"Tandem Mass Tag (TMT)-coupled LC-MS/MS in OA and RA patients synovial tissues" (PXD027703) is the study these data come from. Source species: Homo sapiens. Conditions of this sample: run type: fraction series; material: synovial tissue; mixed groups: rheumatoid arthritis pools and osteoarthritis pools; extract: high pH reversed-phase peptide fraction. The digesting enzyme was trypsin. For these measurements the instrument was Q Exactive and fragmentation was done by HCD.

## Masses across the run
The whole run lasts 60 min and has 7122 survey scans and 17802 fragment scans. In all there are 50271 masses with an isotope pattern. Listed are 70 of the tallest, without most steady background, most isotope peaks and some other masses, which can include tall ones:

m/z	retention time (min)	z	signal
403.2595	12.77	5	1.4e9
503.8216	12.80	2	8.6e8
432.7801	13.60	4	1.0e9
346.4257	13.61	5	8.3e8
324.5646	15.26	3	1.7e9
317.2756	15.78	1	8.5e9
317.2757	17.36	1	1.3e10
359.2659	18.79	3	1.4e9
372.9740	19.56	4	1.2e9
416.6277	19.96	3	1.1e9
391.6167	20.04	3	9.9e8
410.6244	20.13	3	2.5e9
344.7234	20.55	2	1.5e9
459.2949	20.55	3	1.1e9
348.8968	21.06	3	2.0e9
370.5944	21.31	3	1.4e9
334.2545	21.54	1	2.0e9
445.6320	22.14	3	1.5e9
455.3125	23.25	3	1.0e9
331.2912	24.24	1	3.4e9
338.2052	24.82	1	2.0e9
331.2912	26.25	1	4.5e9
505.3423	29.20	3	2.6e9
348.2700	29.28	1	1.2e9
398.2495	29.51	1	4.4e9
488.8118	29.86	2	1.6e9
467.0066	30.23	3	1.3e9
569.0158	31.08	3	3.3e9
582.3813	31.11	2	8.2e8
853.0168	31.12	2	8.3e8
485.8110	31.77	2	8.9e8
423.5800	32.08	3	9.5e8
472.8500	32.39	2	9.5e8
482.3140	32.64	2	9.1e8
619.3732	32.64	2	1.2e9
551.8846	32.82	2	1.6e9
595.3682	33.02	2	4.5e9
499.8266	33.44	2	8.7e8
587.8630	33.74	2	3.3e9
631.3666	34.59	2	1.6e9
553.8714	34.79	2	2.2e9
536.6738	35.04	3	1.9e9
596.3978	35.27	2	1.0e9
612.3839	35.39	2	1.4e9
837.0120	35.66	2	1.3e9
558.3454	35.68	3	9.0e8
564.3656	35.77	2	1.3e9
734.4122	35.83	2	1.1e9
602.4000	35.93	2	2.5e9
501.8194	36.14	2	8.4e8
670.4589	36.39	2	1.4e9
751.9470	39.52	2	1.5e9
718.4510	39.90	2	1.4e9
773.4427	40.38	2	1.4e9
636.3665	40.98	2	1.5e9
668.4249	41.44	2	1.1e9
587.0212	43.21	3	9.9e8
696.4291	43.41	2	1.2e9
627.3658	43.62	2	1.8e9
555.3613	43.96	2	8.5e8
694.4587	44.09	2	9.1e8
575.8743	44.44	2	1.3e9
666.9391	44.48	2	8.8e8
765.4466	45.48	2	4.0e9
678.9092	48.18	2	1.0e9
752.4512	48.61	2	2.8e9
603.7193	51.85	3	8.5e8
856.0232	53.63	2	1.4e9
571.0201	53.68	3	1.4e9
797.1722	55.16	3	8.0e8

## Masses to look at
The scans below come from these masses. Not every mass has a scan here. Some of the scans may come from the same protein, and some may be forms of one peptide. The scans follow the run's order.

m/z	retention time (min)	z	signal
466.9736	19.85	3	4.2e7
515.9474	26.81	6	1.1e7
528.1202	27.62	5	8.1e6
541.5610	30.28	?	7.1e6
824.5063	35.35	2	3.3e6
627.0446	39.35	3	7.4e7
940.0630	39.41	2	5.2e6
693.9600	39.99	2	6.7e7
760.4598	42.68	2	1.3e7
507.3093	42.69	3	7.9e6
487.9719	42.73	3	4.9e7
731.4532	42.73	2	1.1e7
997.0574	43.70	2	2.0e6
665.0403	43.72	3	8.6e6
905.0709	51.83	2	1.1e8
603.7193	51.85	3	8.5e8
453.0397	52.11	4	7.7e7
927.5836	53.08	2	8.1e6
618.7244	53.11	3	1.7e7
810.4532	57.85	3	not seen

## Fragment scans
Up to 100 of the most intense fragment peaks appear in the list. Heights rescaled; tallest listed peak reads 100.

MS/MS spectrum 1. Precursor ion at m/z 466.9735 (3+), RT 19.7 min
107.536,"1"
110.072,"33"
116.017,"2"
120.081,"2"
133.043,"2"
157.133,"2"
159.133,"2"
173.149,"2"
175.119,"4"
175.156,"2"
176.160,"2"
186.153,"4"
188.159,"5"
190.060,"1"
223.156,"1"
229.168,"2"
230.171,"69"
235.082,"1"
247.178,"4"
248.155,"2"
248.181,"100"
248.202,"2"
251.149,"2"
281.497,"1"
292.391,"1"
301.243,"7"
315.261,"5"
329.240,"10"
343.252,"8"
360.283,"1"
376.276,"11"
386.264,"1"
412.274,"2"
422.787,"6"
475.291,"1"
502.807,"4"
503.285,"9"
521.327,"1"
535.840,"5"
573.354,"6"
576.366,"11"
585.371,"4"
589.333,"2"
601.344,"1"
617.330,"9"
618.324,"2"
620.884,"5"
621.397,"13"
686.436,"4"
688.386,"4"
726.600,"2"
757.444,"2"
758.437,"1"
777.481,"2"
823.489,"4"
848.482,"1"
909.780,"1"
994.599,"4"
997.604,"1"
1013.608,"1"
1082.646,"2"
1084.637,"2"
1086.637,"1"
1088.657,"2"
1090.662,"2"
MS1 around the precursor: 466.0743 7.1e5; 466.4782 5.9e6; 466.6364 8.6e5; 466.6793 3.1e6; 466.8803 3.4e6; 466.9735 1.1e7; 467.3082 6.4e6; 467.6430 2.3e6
Candidate: not identified

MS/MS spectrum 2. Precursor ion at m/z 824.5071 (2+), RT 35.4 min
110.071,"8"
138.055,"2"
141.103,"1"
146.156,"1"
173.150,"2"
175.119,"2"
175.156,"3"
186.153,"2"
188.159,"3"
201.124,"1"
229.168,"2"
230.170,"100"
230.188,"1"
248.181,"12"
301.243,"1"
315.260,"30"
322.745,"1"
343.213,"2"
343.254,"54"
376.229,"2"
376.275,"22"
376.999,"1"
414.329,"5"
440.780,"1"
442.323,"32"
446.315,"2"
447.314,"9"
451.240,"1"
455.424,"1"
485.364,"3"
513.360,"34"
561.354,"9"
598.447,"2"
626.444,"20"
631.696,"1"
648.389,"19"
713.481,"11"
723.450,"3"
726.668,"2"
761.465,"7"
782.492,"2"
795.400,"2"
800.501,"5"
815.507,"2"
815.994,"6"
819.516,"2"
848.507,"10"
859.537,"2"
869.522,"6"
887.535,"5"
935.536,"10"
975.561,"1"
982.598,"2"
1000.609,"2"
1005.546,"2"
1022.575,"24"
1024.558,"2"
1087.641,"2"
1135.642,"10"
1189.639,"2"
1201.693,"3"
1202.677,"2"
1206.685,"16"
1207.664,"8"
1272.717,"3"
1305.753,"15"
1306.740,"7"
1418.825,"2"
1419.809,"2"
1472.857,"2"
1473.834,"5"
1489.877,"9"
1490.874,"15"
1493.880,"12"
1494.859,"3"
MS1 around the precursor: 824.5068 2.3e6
Candidate: [+229.1629]-IVALSSSLSNAK[+229.1629] - confident
Assigned peaks:
mz,ion
376.275,y1
447.314,y2
561.354,y3
648.389,y4
761.465,y5
848.507,y6
935.536,y7
1022.575,y8
1135.642,y9
1206.685,y10
1305.753,y11
343.254,b1
442.323,b2
513.360,b3
626.444,b4
713.481,b5
800.501,b6
887.535,b7
1000.609,b8
1087.641,b9
1201.693,b10
1272.717,b11
1005.546,y8-NH3
1189.639,y10-NH3
782.492,b6-H2O
869.522,b7-H2O
982.598,b8-H2O
315.260,a1
414.329,a2
485.364,a3
598.447,a4
859.537,a7
815.507,p-H2O++
815.994,p-NH3++
201.124,int LS
230.170,intact tag

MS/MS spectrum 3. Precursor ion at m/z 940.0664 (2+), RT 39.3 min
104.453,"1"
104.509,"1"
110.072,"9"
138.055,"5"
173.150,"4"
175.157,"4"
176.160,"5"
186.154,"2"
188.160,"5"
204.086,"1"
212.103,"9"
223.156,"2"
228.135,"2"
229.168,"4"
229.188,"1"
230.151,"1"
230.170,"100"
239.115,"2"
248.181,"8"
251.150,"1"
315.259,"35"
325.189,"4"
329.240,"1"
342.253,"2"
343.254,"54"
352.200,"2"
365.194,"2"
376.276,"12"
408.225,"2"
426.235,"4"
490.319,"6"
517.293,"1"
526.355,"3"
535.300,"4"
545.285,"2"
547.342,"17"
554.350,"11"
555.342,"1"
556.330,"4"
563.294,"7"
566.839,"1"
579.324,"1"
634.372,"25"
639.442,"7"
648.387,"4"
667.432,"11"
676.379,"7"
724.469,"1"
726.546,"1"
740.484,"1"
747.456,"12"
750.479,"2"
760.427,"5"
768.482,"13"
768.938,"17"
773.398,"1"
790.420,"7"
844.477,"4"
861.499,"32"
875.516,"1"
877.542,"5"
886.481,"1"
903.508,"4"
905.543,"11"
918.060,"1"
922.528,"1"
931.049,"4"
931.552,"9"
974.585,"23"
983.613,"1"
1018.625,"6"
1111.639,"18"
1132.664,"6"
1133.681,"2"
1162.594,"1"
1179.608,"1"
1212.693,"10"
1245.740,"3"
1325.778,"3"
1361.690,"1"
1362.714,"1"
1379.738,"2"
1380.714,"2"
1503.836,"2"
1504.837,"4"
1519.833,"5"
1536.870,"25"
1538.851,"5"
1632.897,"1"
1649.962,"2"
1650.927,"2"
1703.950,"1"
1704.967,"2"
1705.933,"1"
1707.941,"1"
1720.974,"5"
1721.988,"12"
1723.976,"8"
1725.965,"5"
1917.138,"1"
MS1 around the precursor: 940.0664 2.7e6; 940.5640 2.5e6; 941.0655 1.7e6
Candidate: [+229.1629]-LPNLTHLNLSGNK[+229.1629] - confident
Assigned peaks:
mz,ion
376.276,y1
490.319,y2
547.342,y3
634.372,y4
747.456,y5
861.499,y6
974.585,y7
1111.639,y8
556.330,y8++
1212.693,y9
1325.778,y10
1536.870,y12
768.938,y12++
343.254,b1
554.350,b3
667.432,b4
768.482,b5
905.543,b6
1018.625,b7
1132.664,b8
566.839,b8++
1503.836,b12
844.477,y6-NH3
1519.833,y12-NH3
760.427,y12-NH3++
750.479,b5-H2O
315.259,a1
526.355,a3
639.442,a4
740.484,a5
877.542,a6
931.049,p-H2O++
931.552,p-NH3++
212.103,int PN
223.156,int HL-CO
228.135,int NL
239.115,int TH
251.150,int HL
325.189,int PNL
352.200,int LTH
365.194,int HLN
426.235,int PNLT
563.294,int PNLTH
676.379,int PNLTHL
110.072,immonium H
230.170,intact tag

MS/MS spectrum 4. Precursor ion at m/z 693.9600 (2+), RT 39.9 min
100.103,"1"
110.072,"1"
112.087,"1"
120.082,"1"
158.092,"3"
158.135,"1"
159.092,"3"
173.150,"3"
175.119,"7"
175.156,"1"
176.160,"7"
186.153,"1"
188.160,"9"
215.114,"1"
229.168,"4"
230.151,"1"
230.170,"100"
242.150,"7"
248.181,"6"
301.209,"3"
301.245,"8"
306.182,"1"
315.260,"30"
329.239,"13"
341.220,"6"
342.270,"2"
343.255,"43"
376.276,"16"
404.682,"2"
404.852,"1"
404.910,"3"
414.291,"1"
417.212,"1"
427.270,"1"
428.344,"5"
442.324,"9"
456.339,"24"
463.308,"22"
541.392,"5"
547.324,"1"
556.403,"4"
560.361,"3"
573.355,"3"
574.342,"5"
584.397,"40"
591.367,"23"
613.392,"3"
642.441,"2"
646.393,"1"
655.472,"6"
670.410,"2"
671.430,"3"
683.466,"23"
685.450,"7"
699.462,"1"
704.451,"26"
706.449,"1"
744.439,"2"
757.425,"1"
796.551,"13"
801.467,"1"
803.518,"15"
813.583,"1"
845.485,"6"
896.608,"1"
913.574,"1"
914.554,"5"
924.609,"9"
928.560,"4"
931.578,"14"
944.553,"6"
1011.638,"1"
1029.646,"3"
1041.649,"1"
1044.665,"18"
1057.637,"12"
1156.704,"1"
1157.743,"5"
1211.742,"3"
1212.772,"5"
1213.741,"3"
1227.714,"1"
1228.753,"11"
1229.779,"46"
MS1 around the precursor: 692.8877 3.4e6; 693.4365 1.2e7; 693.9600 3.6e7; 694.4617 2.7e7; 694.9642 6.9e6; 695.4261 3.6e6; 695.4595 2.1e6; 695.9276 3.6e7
Candidate: [+229.1629]-IIQVLQSK[+229.1629] - confident
Assigned peaks:
mz,ion
376.276,y1
463.308,y2
591.367,y3
704.451,y4
803.518,y5
931.578,y6
1044.665,y7
343.255,b1
456.339,b2
584.397,b3
683.466,b4
796.551,b5
924.609,b6
1011.638,b7
573.355,y3-H2O
574.342,y3-NH3
913.574,y6-H2O
914.554,y6-NH3
315.260,a1
428.344,a2
556.403,a3
655.472,a4
896.608,a6
685.450,p-NH3++
242.150,int IQ
341.220,int IQV
230.170,intact tag

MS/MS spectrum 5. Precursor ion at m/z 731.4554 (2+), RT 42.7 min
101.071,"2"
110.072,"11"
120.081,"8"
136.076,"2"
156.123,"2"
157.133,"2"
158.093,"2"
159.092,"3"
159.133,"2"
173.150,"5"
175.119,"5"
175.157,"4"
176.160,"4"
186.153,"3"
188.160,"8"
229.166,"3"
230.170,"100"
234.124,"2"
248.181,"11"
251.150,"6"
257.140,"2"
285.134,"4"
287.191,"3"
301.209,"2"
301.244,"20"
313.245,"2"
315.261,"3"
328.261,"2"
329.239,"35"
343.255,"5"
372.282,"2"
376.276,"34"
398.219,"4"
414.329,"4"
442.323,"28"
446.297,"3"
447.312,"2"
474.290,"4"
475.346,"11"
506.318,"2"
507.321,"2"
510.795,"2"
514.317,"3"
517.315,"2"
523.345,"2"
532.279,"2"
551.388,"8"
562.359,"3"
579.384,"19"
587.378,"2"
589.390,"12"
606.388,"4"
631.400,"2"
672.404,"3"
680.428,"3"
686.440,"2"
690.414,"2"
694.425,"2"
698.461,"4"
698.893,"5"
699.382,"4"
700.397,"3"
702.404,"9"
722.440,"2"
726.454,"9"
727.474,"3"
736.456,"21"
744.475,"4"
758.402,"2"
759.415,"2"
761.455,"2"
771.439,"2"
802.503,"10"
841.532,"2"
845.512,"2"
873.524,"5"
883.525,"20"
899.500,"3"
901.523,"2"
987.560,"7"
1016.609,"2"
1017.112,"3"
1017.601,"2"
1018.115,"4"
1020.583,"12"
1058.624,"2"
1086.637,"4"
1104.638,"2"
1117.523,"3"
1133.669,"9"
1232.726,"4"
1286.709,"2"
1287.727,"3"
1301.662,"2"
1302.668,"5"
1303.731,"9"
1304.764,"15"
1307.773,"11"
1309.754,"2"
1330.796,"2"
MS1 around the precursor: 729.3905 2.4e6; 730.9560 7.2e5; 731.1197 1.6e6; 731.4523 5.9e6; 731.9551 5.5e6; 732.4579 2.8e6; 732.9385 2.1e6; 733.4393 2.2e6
Candidate: [+229.1629]-VLHFFNVK[+229.1629] - confident
Assigned peaks:
mz,ion
376.276,y1
475.346,y2
589.390,y3
736.456,y4
883.525,y5
1020.583,y6
510.795,y6++
1133.669,y7
329.239,b1
442.323,b2
579.384,b3
726.454,b4
873.524,b5
987.560,b6
1086.637,b7
301.244,a1
414.329,a2
551.388,a3
698.461,a4
722.440,p-H2O++
251.150,int LH
257.140,int HF-CO
285.134,int HF
398.219,int LHF
110.072,immonium H
120.081,immonium F
230.170,intact tag

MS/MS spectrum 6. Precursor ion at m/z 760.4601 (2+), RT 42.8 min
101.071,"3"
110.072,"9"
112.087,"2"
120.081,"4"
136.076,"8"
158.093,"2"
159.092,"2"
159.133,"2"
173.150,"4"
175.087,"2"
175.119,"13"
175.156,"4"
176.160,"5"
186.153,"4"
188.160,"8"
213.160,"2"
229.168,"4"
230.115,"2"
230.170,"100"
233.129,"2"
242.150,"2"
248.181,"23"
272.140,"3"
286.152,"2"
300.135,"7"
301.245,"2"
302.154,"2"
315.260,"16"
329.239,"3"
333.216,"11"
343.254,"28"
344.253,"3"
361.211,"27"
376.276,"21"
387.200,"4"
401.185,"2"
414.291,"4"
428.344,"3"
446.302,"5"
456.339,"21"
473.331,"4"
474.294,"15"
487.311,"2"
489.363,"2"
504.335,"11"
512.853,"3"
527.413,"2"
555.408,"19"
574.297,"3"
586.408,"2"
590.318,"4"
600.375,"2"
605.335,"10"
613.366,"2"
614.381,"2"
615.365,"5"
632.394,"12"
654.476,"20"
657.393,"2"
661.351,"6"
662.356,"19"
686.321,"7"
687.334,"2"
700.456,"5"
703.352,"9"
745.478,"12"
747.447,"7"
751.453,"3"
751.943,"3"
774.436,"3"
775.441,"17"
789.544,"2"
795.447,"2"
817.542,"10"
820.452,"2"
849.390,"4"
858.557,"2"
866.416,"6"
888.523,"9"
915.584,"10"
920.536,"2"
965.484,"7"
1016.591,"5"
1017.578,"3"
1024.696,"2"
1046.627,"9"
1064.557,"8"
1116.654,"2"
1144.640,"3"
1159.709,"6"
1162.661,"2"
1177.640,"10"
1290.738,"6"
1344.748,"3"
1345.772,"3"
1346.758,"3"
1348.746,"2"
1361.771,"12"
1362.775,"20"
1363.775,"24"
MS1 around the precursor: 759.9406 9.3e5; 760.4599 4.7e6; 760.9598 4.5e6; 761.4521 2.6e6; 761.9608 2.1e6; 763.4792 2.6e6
Candidate: [+229.1629]-MIMGIIQQK[+229.1629] - confident
Assigned peaks:
mz,ion
376.276,y1
504.335,y2
632.394,y3
745.478,y4
858.557,y5
915.584,y6
1046.627,y7
1159.709,y8
361.211,b1
474.294,b2
605.335,b3
662.356,b4
775.441,b5
888.523,b6
1016.591,b7
1144.640,b8
487.311,y2-NH3
614.381,y3-H2O
615.365,y3-NH3
333.216,a1
446.302,a2
747.447,a5
1116.654,a8
751.453,p-H2O++
751.943,p-NH3++
302.154,int IMG
101.071,immonium Q
230.170,intact tag

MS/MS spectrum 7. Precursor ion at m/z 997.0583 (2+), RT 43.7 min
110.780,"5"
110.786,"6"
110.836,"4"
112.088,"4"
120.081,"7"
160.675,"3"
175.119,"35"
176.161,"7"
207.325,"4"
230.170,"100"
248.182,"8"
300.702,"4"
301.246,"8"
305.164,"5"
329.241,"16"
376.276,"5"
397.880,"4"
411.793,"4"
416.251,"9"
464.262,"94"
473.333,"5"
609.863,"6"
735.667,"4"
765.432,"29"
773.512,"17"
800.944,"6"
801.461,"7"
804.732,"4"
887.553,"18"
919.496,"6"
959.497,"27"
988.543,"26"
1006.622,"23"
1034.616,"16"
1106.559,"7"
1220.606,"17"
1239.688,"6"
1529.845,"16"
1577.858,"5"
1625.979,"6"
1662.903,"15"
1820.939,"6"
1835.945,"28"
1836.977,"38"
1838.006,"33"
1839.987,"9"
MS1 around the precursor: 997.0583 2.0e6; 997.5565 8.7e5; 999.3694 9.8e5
Candidate: [+229.1629]-WK[+229.1629]NFPSPVDAAFR - confident
Assigned peaks:
mz,ion
175.119,y1
464.262,y4
959.497,y9
1106.559,y10
1220.606,y11
1577.858,y12
416.251,b1
773.512,b2
887.553,b3
1034.616,b4
609.863,b6++
1529.845,b9
765.432,b9++
800.944,b10++
305.164,y2-NH3
1006.622,a4
988.543,p-NH3++
112.088,immonium R-NH3
120.081,immonium F
230.170,intact tag

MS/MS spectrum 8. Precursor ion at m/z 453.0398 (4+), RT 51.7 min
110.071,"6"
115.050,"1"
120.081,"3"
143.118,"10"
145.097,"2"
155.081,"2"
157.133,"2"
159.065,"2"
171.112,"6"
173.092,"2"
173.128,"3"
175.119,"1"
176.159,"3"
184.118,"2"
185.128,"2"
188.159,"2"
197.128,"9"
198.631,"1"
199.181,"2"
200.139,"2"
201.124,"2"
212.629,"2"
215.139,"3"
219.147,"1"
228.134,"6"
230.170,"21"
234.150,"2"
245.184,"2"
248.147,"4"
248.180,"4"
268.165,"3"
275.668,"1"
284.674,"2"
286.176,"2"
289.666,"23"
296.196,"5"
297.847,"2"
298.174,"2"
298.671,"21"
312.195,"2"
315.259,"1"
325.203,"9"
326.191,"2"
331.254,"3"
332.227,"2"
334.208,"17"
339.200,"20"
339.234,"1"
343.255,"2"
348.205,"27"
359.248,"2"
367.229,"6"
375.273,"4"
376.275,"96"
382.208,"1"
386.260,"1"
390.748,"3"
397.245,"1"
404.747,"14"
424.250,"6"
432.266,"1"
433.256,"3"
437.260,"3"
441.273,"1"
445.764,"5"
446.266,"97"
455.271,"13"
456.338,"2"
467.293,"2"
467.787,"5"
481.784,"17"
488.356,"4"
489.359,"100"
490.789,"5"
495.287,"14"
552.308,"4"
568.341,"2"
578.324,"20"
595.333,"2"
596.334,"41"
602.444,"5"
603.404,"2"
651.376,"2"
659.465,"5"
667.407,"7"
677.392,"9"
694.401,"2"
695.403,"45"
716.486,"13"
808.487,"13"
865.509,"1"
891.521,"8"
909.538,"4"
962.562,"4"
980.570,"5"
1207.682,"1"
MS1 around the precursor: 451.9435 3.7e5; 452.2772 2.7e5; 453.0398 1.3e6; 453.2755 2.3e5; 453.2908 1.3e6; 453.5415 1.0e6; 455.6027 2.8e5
Candidate: [+229.1629]-HGATVLTALGGILK[+229.1629] - confident
Assigned peaks:
mz,ion
376.275,y1
489.359,y2
245.184,y2++
602.444,y3
659.465,y4
716.486,y5
367.229,b1
184.118,b1++
424.250,b2
212.629,b2++
495.287,b3
248.147,b3++
596.334,b4
298.671,b4++
695.403,b5
348.205,b5++
808.487,b6
404.747,b6++
909.538,b7
455.271,b7++
980.570,b8
490.789,b8++
359.248,y1-NH3
578.324,b4-H2O
289.666,b4-H2O++
677.392,b5-H2O
339.200,b5-H2O++
891.521,b7-H2O
446.266,b7-H2O++
962.562,b8-H2O
481.784,b8-H2O++
339.234,a1
467.293,a3
568.341,a4
667.407,a5
115.050,int GG
143.118,int LG-CO
145.097,int AT-CO
155.081,int AT-H2O
157.133,int AL-CO
171.112,int LG
173.092,int AT
173.128,int TV-CO
185.128,int AL
197.128,int LT-H2O
201.124,int TV
215.139,int LT
228.134,int LGG
268.165,int LTA-H2O
286.176,int LTA
110.071,immonium H
230.170,intact tag

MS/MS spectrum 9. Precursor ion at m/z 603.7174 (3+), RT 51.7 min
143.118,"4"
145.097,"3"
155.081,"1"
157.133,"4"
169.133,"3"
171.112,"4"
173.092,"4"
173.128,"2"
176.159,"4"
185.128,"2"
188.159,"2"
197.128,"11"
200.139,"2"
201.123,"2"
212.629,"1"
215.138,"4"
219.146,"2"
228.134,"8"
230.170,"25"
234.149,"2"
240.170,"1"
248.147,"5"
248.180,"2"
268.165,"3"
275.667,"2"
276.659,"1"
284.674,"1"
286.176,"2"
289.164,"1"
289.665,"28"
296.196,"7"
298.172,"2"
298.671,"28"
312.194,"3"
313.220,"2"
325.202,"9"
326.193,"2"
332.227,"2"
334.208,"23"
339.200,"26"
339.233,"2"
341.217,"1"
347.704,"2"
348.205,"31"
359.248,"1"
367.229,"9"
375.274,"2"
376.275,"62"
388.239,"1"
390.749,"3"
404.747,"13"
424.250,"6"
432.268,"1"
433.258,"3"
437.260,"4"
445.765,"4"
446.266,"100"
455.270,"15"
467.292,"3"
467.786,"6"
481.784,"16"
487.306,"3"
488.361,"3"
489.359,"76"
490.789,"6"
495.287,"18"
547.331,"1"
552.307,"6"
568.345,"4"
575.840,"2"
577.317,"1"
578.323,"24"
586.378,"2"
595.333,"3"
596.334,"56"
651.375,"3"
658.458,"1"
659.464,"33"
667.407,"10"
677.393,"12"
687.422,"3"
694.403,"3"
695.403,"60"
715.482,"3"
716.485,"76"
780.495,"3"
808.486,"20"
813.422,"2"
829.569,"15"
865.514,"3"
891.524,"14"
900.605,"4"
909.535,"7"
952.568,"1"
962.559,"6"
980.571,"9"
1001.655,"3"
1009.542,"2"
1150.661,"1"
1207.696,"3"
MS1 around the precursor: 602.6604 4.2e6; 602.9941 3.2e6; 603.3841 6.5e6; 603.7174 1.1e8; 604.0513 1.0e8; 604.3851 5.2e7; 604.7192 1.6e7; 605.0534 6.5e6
The same neutral mass as scan 8, at another charge and at about the same time. Shared peaks include that scan's b7, b7++, b8, b8++, y1, y2, y4 and y5.
Candidate: [+229.1629]-HGATVLTALGGILK[+229.1629] - confident
Assigned peaks:
mz,ion
376.275,y1
489.359,y2
659.464,y4
716.485,y5
829.569,y6
900.605,y7
1001.655,y8
367.229,b1
424.250,b2
212.629,b2++
495.287,b3
248.147,b3++
596.334,b4
298.671,b4++
695.403,b5
348.205,b5++
808.486,b6
404.747,b6++
909.535,b7
455.270,b7++
980.571,b8
490.789,b8++
547.331,b9++
575.840,b10++
1207.696,b11
359.248,y1-NH3
578.323,b4-H2O
289.665,b4-H2O++
677.393,b5-H2O
339.200,b5-H2O++
891.524,b7-H2O
446.266,b7-H2O++
962.559,b8-H2O
481.784,b8-H2O++
339.233,a1
467.292,a3
667.407,a5
780.495,a6
143.118,int LG-CO
145.097,int AT-CO
155.081,int AT-H2O
157.133,int AL-CO
171.112,int LG
173.092,int AT
173.128,int TV-CO
185.128,int AL
197.128,int LT-H2O
201.123,int TV
215.138,int LT
228.134,int LGG
268.165,int LTA-H2O
286.176,int LTA
341.217,int LGGI
230.170,intact tag
Probable second peptide in the scan: [+229.1629]-ASVVTLPVYLNFTR [z=3] - b2 388.239, b3 487.306, b4 586.378, b5 687.422, y6 813.422, y8 1009.542

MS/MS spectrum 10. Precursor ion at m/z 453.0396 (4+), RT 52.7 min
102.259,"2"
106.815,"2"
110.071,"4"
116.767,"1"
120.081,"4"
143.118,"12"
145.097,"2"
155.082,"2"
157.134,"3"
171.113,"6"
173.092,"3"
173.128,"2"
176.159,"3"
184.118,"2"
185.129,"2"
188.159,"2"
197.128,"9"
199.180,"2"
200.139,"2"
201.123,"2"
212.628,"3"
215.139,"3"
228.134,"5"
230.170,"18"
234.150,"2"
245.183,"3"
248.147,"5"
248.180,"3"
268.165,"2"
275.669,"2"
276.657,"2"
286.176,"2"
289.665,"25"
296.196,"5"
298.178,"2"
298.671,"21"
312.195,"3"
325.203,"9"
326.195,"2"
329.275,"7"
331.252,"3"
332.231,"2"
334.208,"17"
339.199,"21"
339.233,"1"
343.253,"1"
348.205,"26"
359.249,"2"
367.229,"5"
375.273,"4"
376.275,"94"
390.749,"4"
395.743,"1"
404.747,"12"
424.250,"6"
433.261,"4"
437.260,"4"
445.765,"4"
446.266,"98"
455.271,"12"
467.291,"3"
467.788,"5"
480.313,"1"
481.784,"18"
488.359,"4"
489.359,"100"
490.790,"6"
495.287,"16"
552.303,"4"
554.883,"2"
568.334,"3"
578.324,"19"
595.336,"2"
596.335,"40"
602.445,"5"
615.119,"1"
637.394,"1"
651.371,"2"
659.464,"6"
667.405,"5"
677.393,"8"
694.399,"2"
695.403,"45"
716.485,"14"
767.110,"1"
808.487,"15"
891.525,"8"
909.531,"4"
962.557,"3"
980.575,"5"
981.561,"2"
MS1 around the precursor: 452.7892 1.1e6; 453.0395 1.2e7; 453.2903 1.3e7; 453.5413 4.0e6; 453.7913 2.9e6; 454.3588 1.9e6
Same precursor as scan 8. The peaks in common include that scan's b8, b8++, y1, y2, y2++, y3, y4 and y5.
Candidate: [+229.1629]-HGATVLTALGGILK[+229.1629] - confident
Assigned peaks:
mz,ion
376.275,y1
489.359,y2
245.183,y2++
602.445,y3
659.464,y4
716.485,y5
367.229,b1
184.118,b1++
424.250,b2
212.628,b2++
495.287,b3
248.147,b3++
596.335,b4
298.671,b4++
695.403,b5
348.205,b5++
808.487,b6
404.747,b6++
909.531,b7
455.271,b7++
980.575,b8
490.790,b8++
359.249,y1-NH3
578.324,b4-H2O
289.665,b4-H2O++
677.393,b5-H2O
339.199,b5-H2O++
395.743,b6-H2O++
891.525,b7-H2O
446.266,b7-H2O++
962.557,b8-H2O
481.784,b8-H2O++
339.233,a1
467.291,a3
667.405,a5
143.118,int LG-CO
145.097,int AT-CO
155.082,int AT-H2O
157.134,int AL-CO
171.113,int LG
173.092,int AT
173.128,int TV-CO
185.129,int AL
197.128,int LT-H2O
201.123,int TV
215.139,int LT
228.134,int LGG
268.165,int LTA-H2O
286.176,int LTA
110.071,immonium H
230.170,intact tag

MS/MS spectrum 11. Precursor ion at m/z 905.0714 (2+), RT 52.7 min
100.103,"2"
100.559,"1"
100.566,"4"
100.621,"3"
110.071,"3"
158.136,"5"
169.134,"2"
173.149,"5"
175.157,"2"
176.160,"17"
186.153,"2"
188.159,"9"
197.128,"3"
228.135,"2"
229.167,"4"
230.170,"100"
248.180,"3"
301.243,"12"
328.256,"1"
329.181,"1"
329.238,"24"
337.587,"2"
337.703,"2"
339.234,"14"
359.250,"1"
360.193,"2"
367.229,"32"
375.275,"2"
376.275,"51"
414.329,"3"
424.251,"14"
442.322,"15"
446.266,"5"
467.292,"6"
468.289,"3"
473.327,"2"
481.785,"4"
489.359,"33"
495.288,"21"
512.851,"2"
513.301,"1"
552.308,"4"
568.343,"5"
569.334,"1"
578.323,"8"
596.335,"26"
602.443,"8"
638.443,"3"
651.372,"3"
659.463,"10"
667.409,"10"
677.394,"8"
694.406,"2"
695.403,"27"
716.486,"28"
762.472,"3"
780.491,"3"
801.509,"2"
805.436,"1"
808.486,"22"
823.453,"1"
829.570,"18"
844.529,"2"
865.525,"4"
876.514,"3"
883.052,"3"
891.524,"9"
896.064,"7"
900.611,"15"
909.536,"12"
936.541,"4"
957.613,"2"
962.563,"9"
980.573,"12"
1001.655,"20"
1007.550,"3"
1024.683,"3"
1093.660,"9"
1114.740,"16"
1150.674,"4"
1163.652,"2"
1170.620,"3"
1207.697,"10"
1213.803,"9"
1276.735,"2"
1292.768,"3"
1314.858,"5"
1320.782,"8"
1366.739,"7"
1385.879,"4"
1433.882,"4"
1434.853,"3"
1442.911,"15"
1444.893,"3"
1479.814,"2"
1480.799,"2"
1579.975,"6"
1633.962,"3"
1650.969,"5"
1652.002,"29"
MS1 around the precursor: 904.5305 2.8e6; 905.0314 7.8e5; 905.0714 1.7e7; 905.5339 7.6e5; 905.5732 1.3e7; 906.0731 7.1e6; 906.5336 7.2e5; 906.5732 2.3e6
Same neutral mass as scan 10, in a different charge state and at about the same time. The peaks in common include that scan's b6, b7, b8, y1, y2, y3, y4 and y5.
Candidate: [+229.1629]-HGATVLTALGGILK[+229.1629] - confident
Assigned peaks:
mz,ion
376.275,y1
489.359,y2
602.443,y3
659.463,y4
716.486,y5
829.570,y6
900.611,y7
1001.655,y8
1114.740,y9
1213.803,y10
1314.858,y11
1385.879,y12
1442.911,y13
367.229,b1
424.251,b2
495.288,b3
596.335,b4
695.403,b5
808.486,b6
909.536,b7
980.573,b8
1093.660,b9
1150.674,b10
1207.697,b11
1320.782,b12
359.250,y1-NH3
578.323,b4-H2O
677.394,b5-H2O
891.524,b7-H2O
446.266,b7-H2O++
962.563,b8-H2O
481.785,b8-H2O++
339.234,a1
467.292,a3
568.343,a4
667.409,a5
780.491,a6
896.064,p-H2O++
228.135,int LGG
329.181,int GATV
110.071,immonium H
230.170,intact tag

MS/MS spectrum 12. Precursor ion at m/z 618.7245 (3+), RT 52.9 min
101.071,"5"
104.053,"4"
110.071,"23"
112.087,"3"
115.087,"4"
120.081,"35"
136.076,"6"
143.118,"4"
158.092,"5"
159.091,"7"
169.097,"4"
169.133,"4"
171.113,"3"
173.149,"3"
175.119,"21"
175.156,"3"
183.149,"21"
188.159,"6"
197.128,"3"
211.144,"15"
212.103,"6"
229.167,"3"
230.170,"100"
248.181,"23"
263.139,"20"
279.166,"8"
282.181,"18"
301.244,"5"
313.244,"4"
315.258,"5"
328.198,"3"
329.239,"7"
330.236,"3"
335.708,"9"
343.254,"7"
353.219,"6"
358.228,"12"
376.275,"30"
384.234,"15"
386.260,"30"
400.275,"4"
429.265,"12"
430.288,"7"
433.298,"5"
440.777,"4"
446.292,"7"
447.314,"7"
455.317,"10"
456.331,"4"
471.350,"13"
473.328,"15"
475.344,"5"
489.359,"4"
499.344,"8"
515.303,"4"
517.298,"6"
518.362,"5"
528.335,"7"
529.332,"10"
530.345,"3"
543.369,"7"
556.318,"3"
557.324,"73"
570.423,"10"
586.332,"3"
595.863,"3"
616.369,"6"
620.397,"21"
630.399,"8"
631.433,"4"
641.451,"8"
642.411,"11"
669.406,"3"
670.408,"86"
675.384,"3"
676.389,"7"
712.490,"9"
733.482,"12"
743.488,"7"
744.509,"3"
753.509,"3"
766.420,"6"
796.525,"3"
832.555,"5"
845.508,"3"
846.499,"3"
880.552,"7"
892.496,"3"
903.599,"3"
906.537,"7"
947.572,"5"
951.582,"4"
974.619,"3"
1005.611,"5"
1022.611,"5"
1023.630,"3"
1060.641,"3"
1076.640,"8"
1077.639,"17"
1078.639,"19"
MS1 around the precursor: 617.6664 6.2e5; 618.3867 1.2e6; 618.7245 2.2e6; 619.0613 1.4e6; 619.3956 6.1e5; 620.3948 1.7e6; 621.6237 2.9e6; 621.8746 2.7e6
Candidate: [+229.1629]-QAQIPLAAVIK[+229.1629]PF - confident
Assigned peaks:
mz,ion
263.139,y2
620.397,y3
733.482,y4
832.555,y5
903.599,y6
974.619,y7
358.228,b1
429.265,b2
557.324,b3
670.408,b4
880.552,b6
951.582,b7
1022.611,b8
796.525,b11++
330.236,a1
529.332,a3
642.411,a4
282.181,int PLA
353.219,int PLAA
641.451,int AVIK[+229.1629]
101.071,immonium Q
120.081,immonium F
230.170,intact tag

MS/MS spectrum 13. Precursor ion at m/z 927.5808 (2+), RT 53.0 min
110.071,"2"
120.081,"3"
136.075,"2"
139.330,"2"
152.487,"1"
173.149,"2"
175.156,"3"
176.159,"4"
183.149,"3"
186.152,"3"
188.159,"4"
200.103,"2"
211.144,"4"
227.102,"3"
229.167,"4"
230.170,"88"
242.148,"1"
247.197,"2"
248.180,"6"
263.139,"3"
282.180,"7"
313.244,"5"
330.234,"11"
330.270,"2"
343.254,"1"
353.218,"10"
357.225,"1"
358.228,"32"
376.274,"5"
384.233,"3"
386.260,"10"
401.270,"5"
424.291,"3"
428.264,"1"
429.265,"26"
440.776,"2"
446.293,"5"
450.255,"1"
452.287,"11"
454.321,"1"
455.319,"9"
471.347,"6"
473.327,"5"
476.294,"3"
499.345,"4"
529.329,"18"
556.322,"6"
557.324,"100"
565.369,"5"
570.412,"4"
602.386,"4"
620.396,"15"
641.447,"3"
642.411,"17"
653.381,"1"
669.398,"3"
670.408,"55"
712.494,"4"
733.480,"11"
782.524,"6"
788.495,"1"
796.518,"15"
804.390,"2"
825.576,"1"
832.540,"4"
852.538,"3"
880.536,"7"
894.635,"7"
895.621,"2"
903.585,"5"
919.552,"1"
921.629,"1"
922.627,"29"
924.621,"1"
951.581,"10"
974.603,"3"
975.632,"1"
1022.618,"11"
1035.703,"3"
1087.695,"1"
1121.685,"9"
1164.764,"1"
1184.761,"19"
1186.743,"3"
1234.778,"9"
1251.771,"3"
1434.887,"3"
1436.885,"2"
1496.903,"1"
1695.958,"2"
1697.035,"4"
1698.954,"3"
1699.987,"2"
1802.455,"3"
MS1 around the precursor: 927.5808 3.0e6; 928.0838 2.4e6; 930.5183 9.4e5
The same neutral mass as scan 12, in a different charge state and at about the same time. Shared peaks include that scan's b6, b7, b8, b11++, y2, y3, y4 and y6.
Candidate: [+229.1629]-QAQIPLAAVIK[+229.1629]PF - confident
Assigned peaks:
mz,ion
263.139,y2
620.396,y3
733.480,y4
903.585,y6
1184.761,y9
358.228,b1
429.265,b2
557.324,b3
670.408,b4
880.536,b6
951.581,b7
1022.618,b8
1121.685,b9
1234.778,b10
796.518,b11++
602.386,y3-H2O
653.381,b4-NH3
330.234,a1
401.270,a2
529.329,a3
642.411,a4
183.149,int IP-CO
200.103,int AQ
211.144,int IP
242.148,int QI
282.180,int PLA
353.218,int PLAA
452.287,int QIPL
455.319,int K[+229.1629]P
471.347,int IK[+229.1629]
565.369,int PLAAVI
570.412,int VIK[+229.1629]
120.081,immonium F
230.170,intact tag

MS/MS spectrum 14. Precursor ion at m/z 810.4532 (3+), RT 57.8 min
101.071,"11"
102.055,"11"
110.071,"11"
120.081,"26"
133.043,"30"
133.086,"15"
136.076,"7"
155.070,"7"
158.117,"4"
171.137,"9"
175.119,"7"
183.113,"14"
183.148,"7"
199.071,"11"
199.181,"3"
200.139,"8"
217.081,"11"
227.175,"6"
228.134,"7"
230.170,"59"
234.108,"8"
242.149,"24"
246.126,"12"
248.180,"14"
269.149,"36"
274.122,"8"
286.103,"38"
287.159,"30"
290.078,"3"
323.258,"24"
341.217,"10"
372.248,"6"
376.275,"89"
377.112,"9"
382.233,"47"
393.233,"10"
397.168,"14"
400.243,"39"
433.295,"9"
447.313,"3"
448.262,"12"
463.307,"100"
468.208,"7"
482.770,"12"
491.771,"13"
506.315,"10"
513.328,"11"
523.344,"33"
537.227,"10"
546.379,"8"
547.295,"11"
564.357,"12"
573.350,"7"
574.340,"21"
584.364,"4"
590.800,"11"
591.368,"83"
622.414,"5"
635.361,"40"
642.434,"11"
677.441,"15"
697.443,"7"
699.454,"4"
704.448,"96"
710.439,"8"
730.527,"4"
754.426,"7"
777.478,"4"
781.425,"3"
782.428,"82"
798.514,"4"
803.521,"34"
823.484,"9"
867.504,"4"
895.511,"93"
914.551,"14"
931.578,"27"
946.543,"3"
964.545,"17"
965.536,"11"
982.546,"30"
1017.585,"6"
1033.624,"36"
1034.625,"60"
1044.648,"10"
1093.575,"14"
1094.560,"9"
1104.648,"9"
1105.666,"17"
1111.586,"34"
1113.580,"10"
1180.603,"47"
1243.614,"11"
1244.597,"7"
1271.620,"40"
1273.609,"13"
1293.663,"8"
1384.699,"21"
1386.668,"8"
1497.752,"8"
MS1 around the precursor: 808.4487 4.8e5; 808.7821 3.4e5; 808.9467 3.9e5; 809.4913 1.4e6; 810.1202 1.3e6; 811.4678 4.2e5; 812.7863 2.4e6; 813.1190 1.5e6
Candidate: [+229.1629]-YLEFISEC[+57.0215]IIQVLQSK[+229.1629] isolated at M+1 - probable
Assigned peaks:
mz,ion
376.275,y1
463.307,y2
591.368,y3
704.448,y4
803.521,y5
931.578,y6
393.233,b1
506.315,b2
635.361,b3
782.428,b4
895.511,b5
982.546,b6
1111.586,b7
1271.620,b8
1384.699,b9
573.350,y3-H2O
574.340,y3-NH3
914.551,y6-NH3
1093.575,b7-H2O
1243.614,a8
199.071,int SE-H2O
199.181,int II-CO
200.139,int QV-CO
217.081,int SE
227.175,int II
228.134,int QV
242.149,int IQ
246.126,int C[+57.0215]I-CO
274.122,int C[+57.0215]I
341.217,int IQV
377.112,int SEC[+57.0215]
101.071,immonium Q
102.055,immonium E
120.081,immonium F
133.043,immonium C(cam)
136.076,immonium Y
230.170,intact tag

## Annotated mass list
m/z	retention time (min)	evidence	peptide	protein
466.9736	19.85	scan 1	no label	-
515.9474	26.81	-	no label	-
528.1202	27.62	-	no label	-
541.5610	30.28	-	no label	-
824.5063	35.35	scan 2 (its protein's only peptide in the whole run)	[+229.1629]-IVALSSSLSNAK[+229.1629]	SNRNP200 (rests on one peptide)
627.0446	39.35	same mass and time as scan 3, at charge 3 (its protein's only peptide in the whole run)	[+229.1629]-LPNLTHLNLSGNK[+229.1629]	ANP32B (rests on one peptide)
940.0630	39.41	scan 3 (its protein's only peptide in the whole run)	[+229.1629]-LPNLTHLNLSGNK[+229.1629]	ANP32B (rests on one peptide)
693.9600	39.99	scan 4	[+229.1629]-IIQVLQSK[+229.1629]	MB
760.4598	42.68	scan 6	[+229.1629]-MIMGIIQQK[+229.1629]	SEC24D
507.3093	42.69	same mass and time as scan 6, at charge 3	[+229.1629]-MIMGIIQQK[+229.1629]	SEC24D
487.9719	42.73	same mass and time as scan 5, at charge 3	[+229.1629]-VLHFFNVK[+229.1629]	SEC24D
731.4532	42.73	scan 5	[+229.1629]-VLHFFNVK[+229.1629]	SEC24D
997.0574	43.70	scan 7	[+229.1629]-WK[+229.1629]NFPSPVDAAFR	HPX
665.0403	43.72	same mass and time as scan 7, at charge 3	[+229.1629]-WK[+229.1629]NFPSPVDAAFR	HPX
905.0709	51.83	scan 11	[+229.1629]-HGATVLTALGGILK[+229.1629]	MB
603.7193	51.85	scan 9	[+229.1629]-HGATVLTALGGILK[+229.1629]	MB
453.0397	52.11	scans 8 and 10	[+229.1629]-HGATVLTALGGILK[+229.1629]	MB
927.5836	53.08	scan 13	[+229.1629]-QAQIPLAAVIK[+229.1629]PF	SEC24D
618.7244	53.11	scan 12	[+229.1629]-QAQIPLAAVIK[+229.1629]PF	SEC24D
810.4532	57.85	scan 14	[+229.1629]-YLEFISEC[+57.0215]IIQVLQSK[+229.1629] isolated at M+1	MB

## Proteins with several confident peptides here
- Scans 4, 8, 9, 10, 11 and 14: 3 peptides of Myoglobin (MB, P02144). These scans cover residues 65-78 and 104-119 of its 154 residues.
- Scans 5, 6, 12 and 13: 3 peptides of Protein transport protein Sec24D (SEC24D, O94855). These scans cover residues 328-340, 493-500 and 972-980 of its 1032 residues.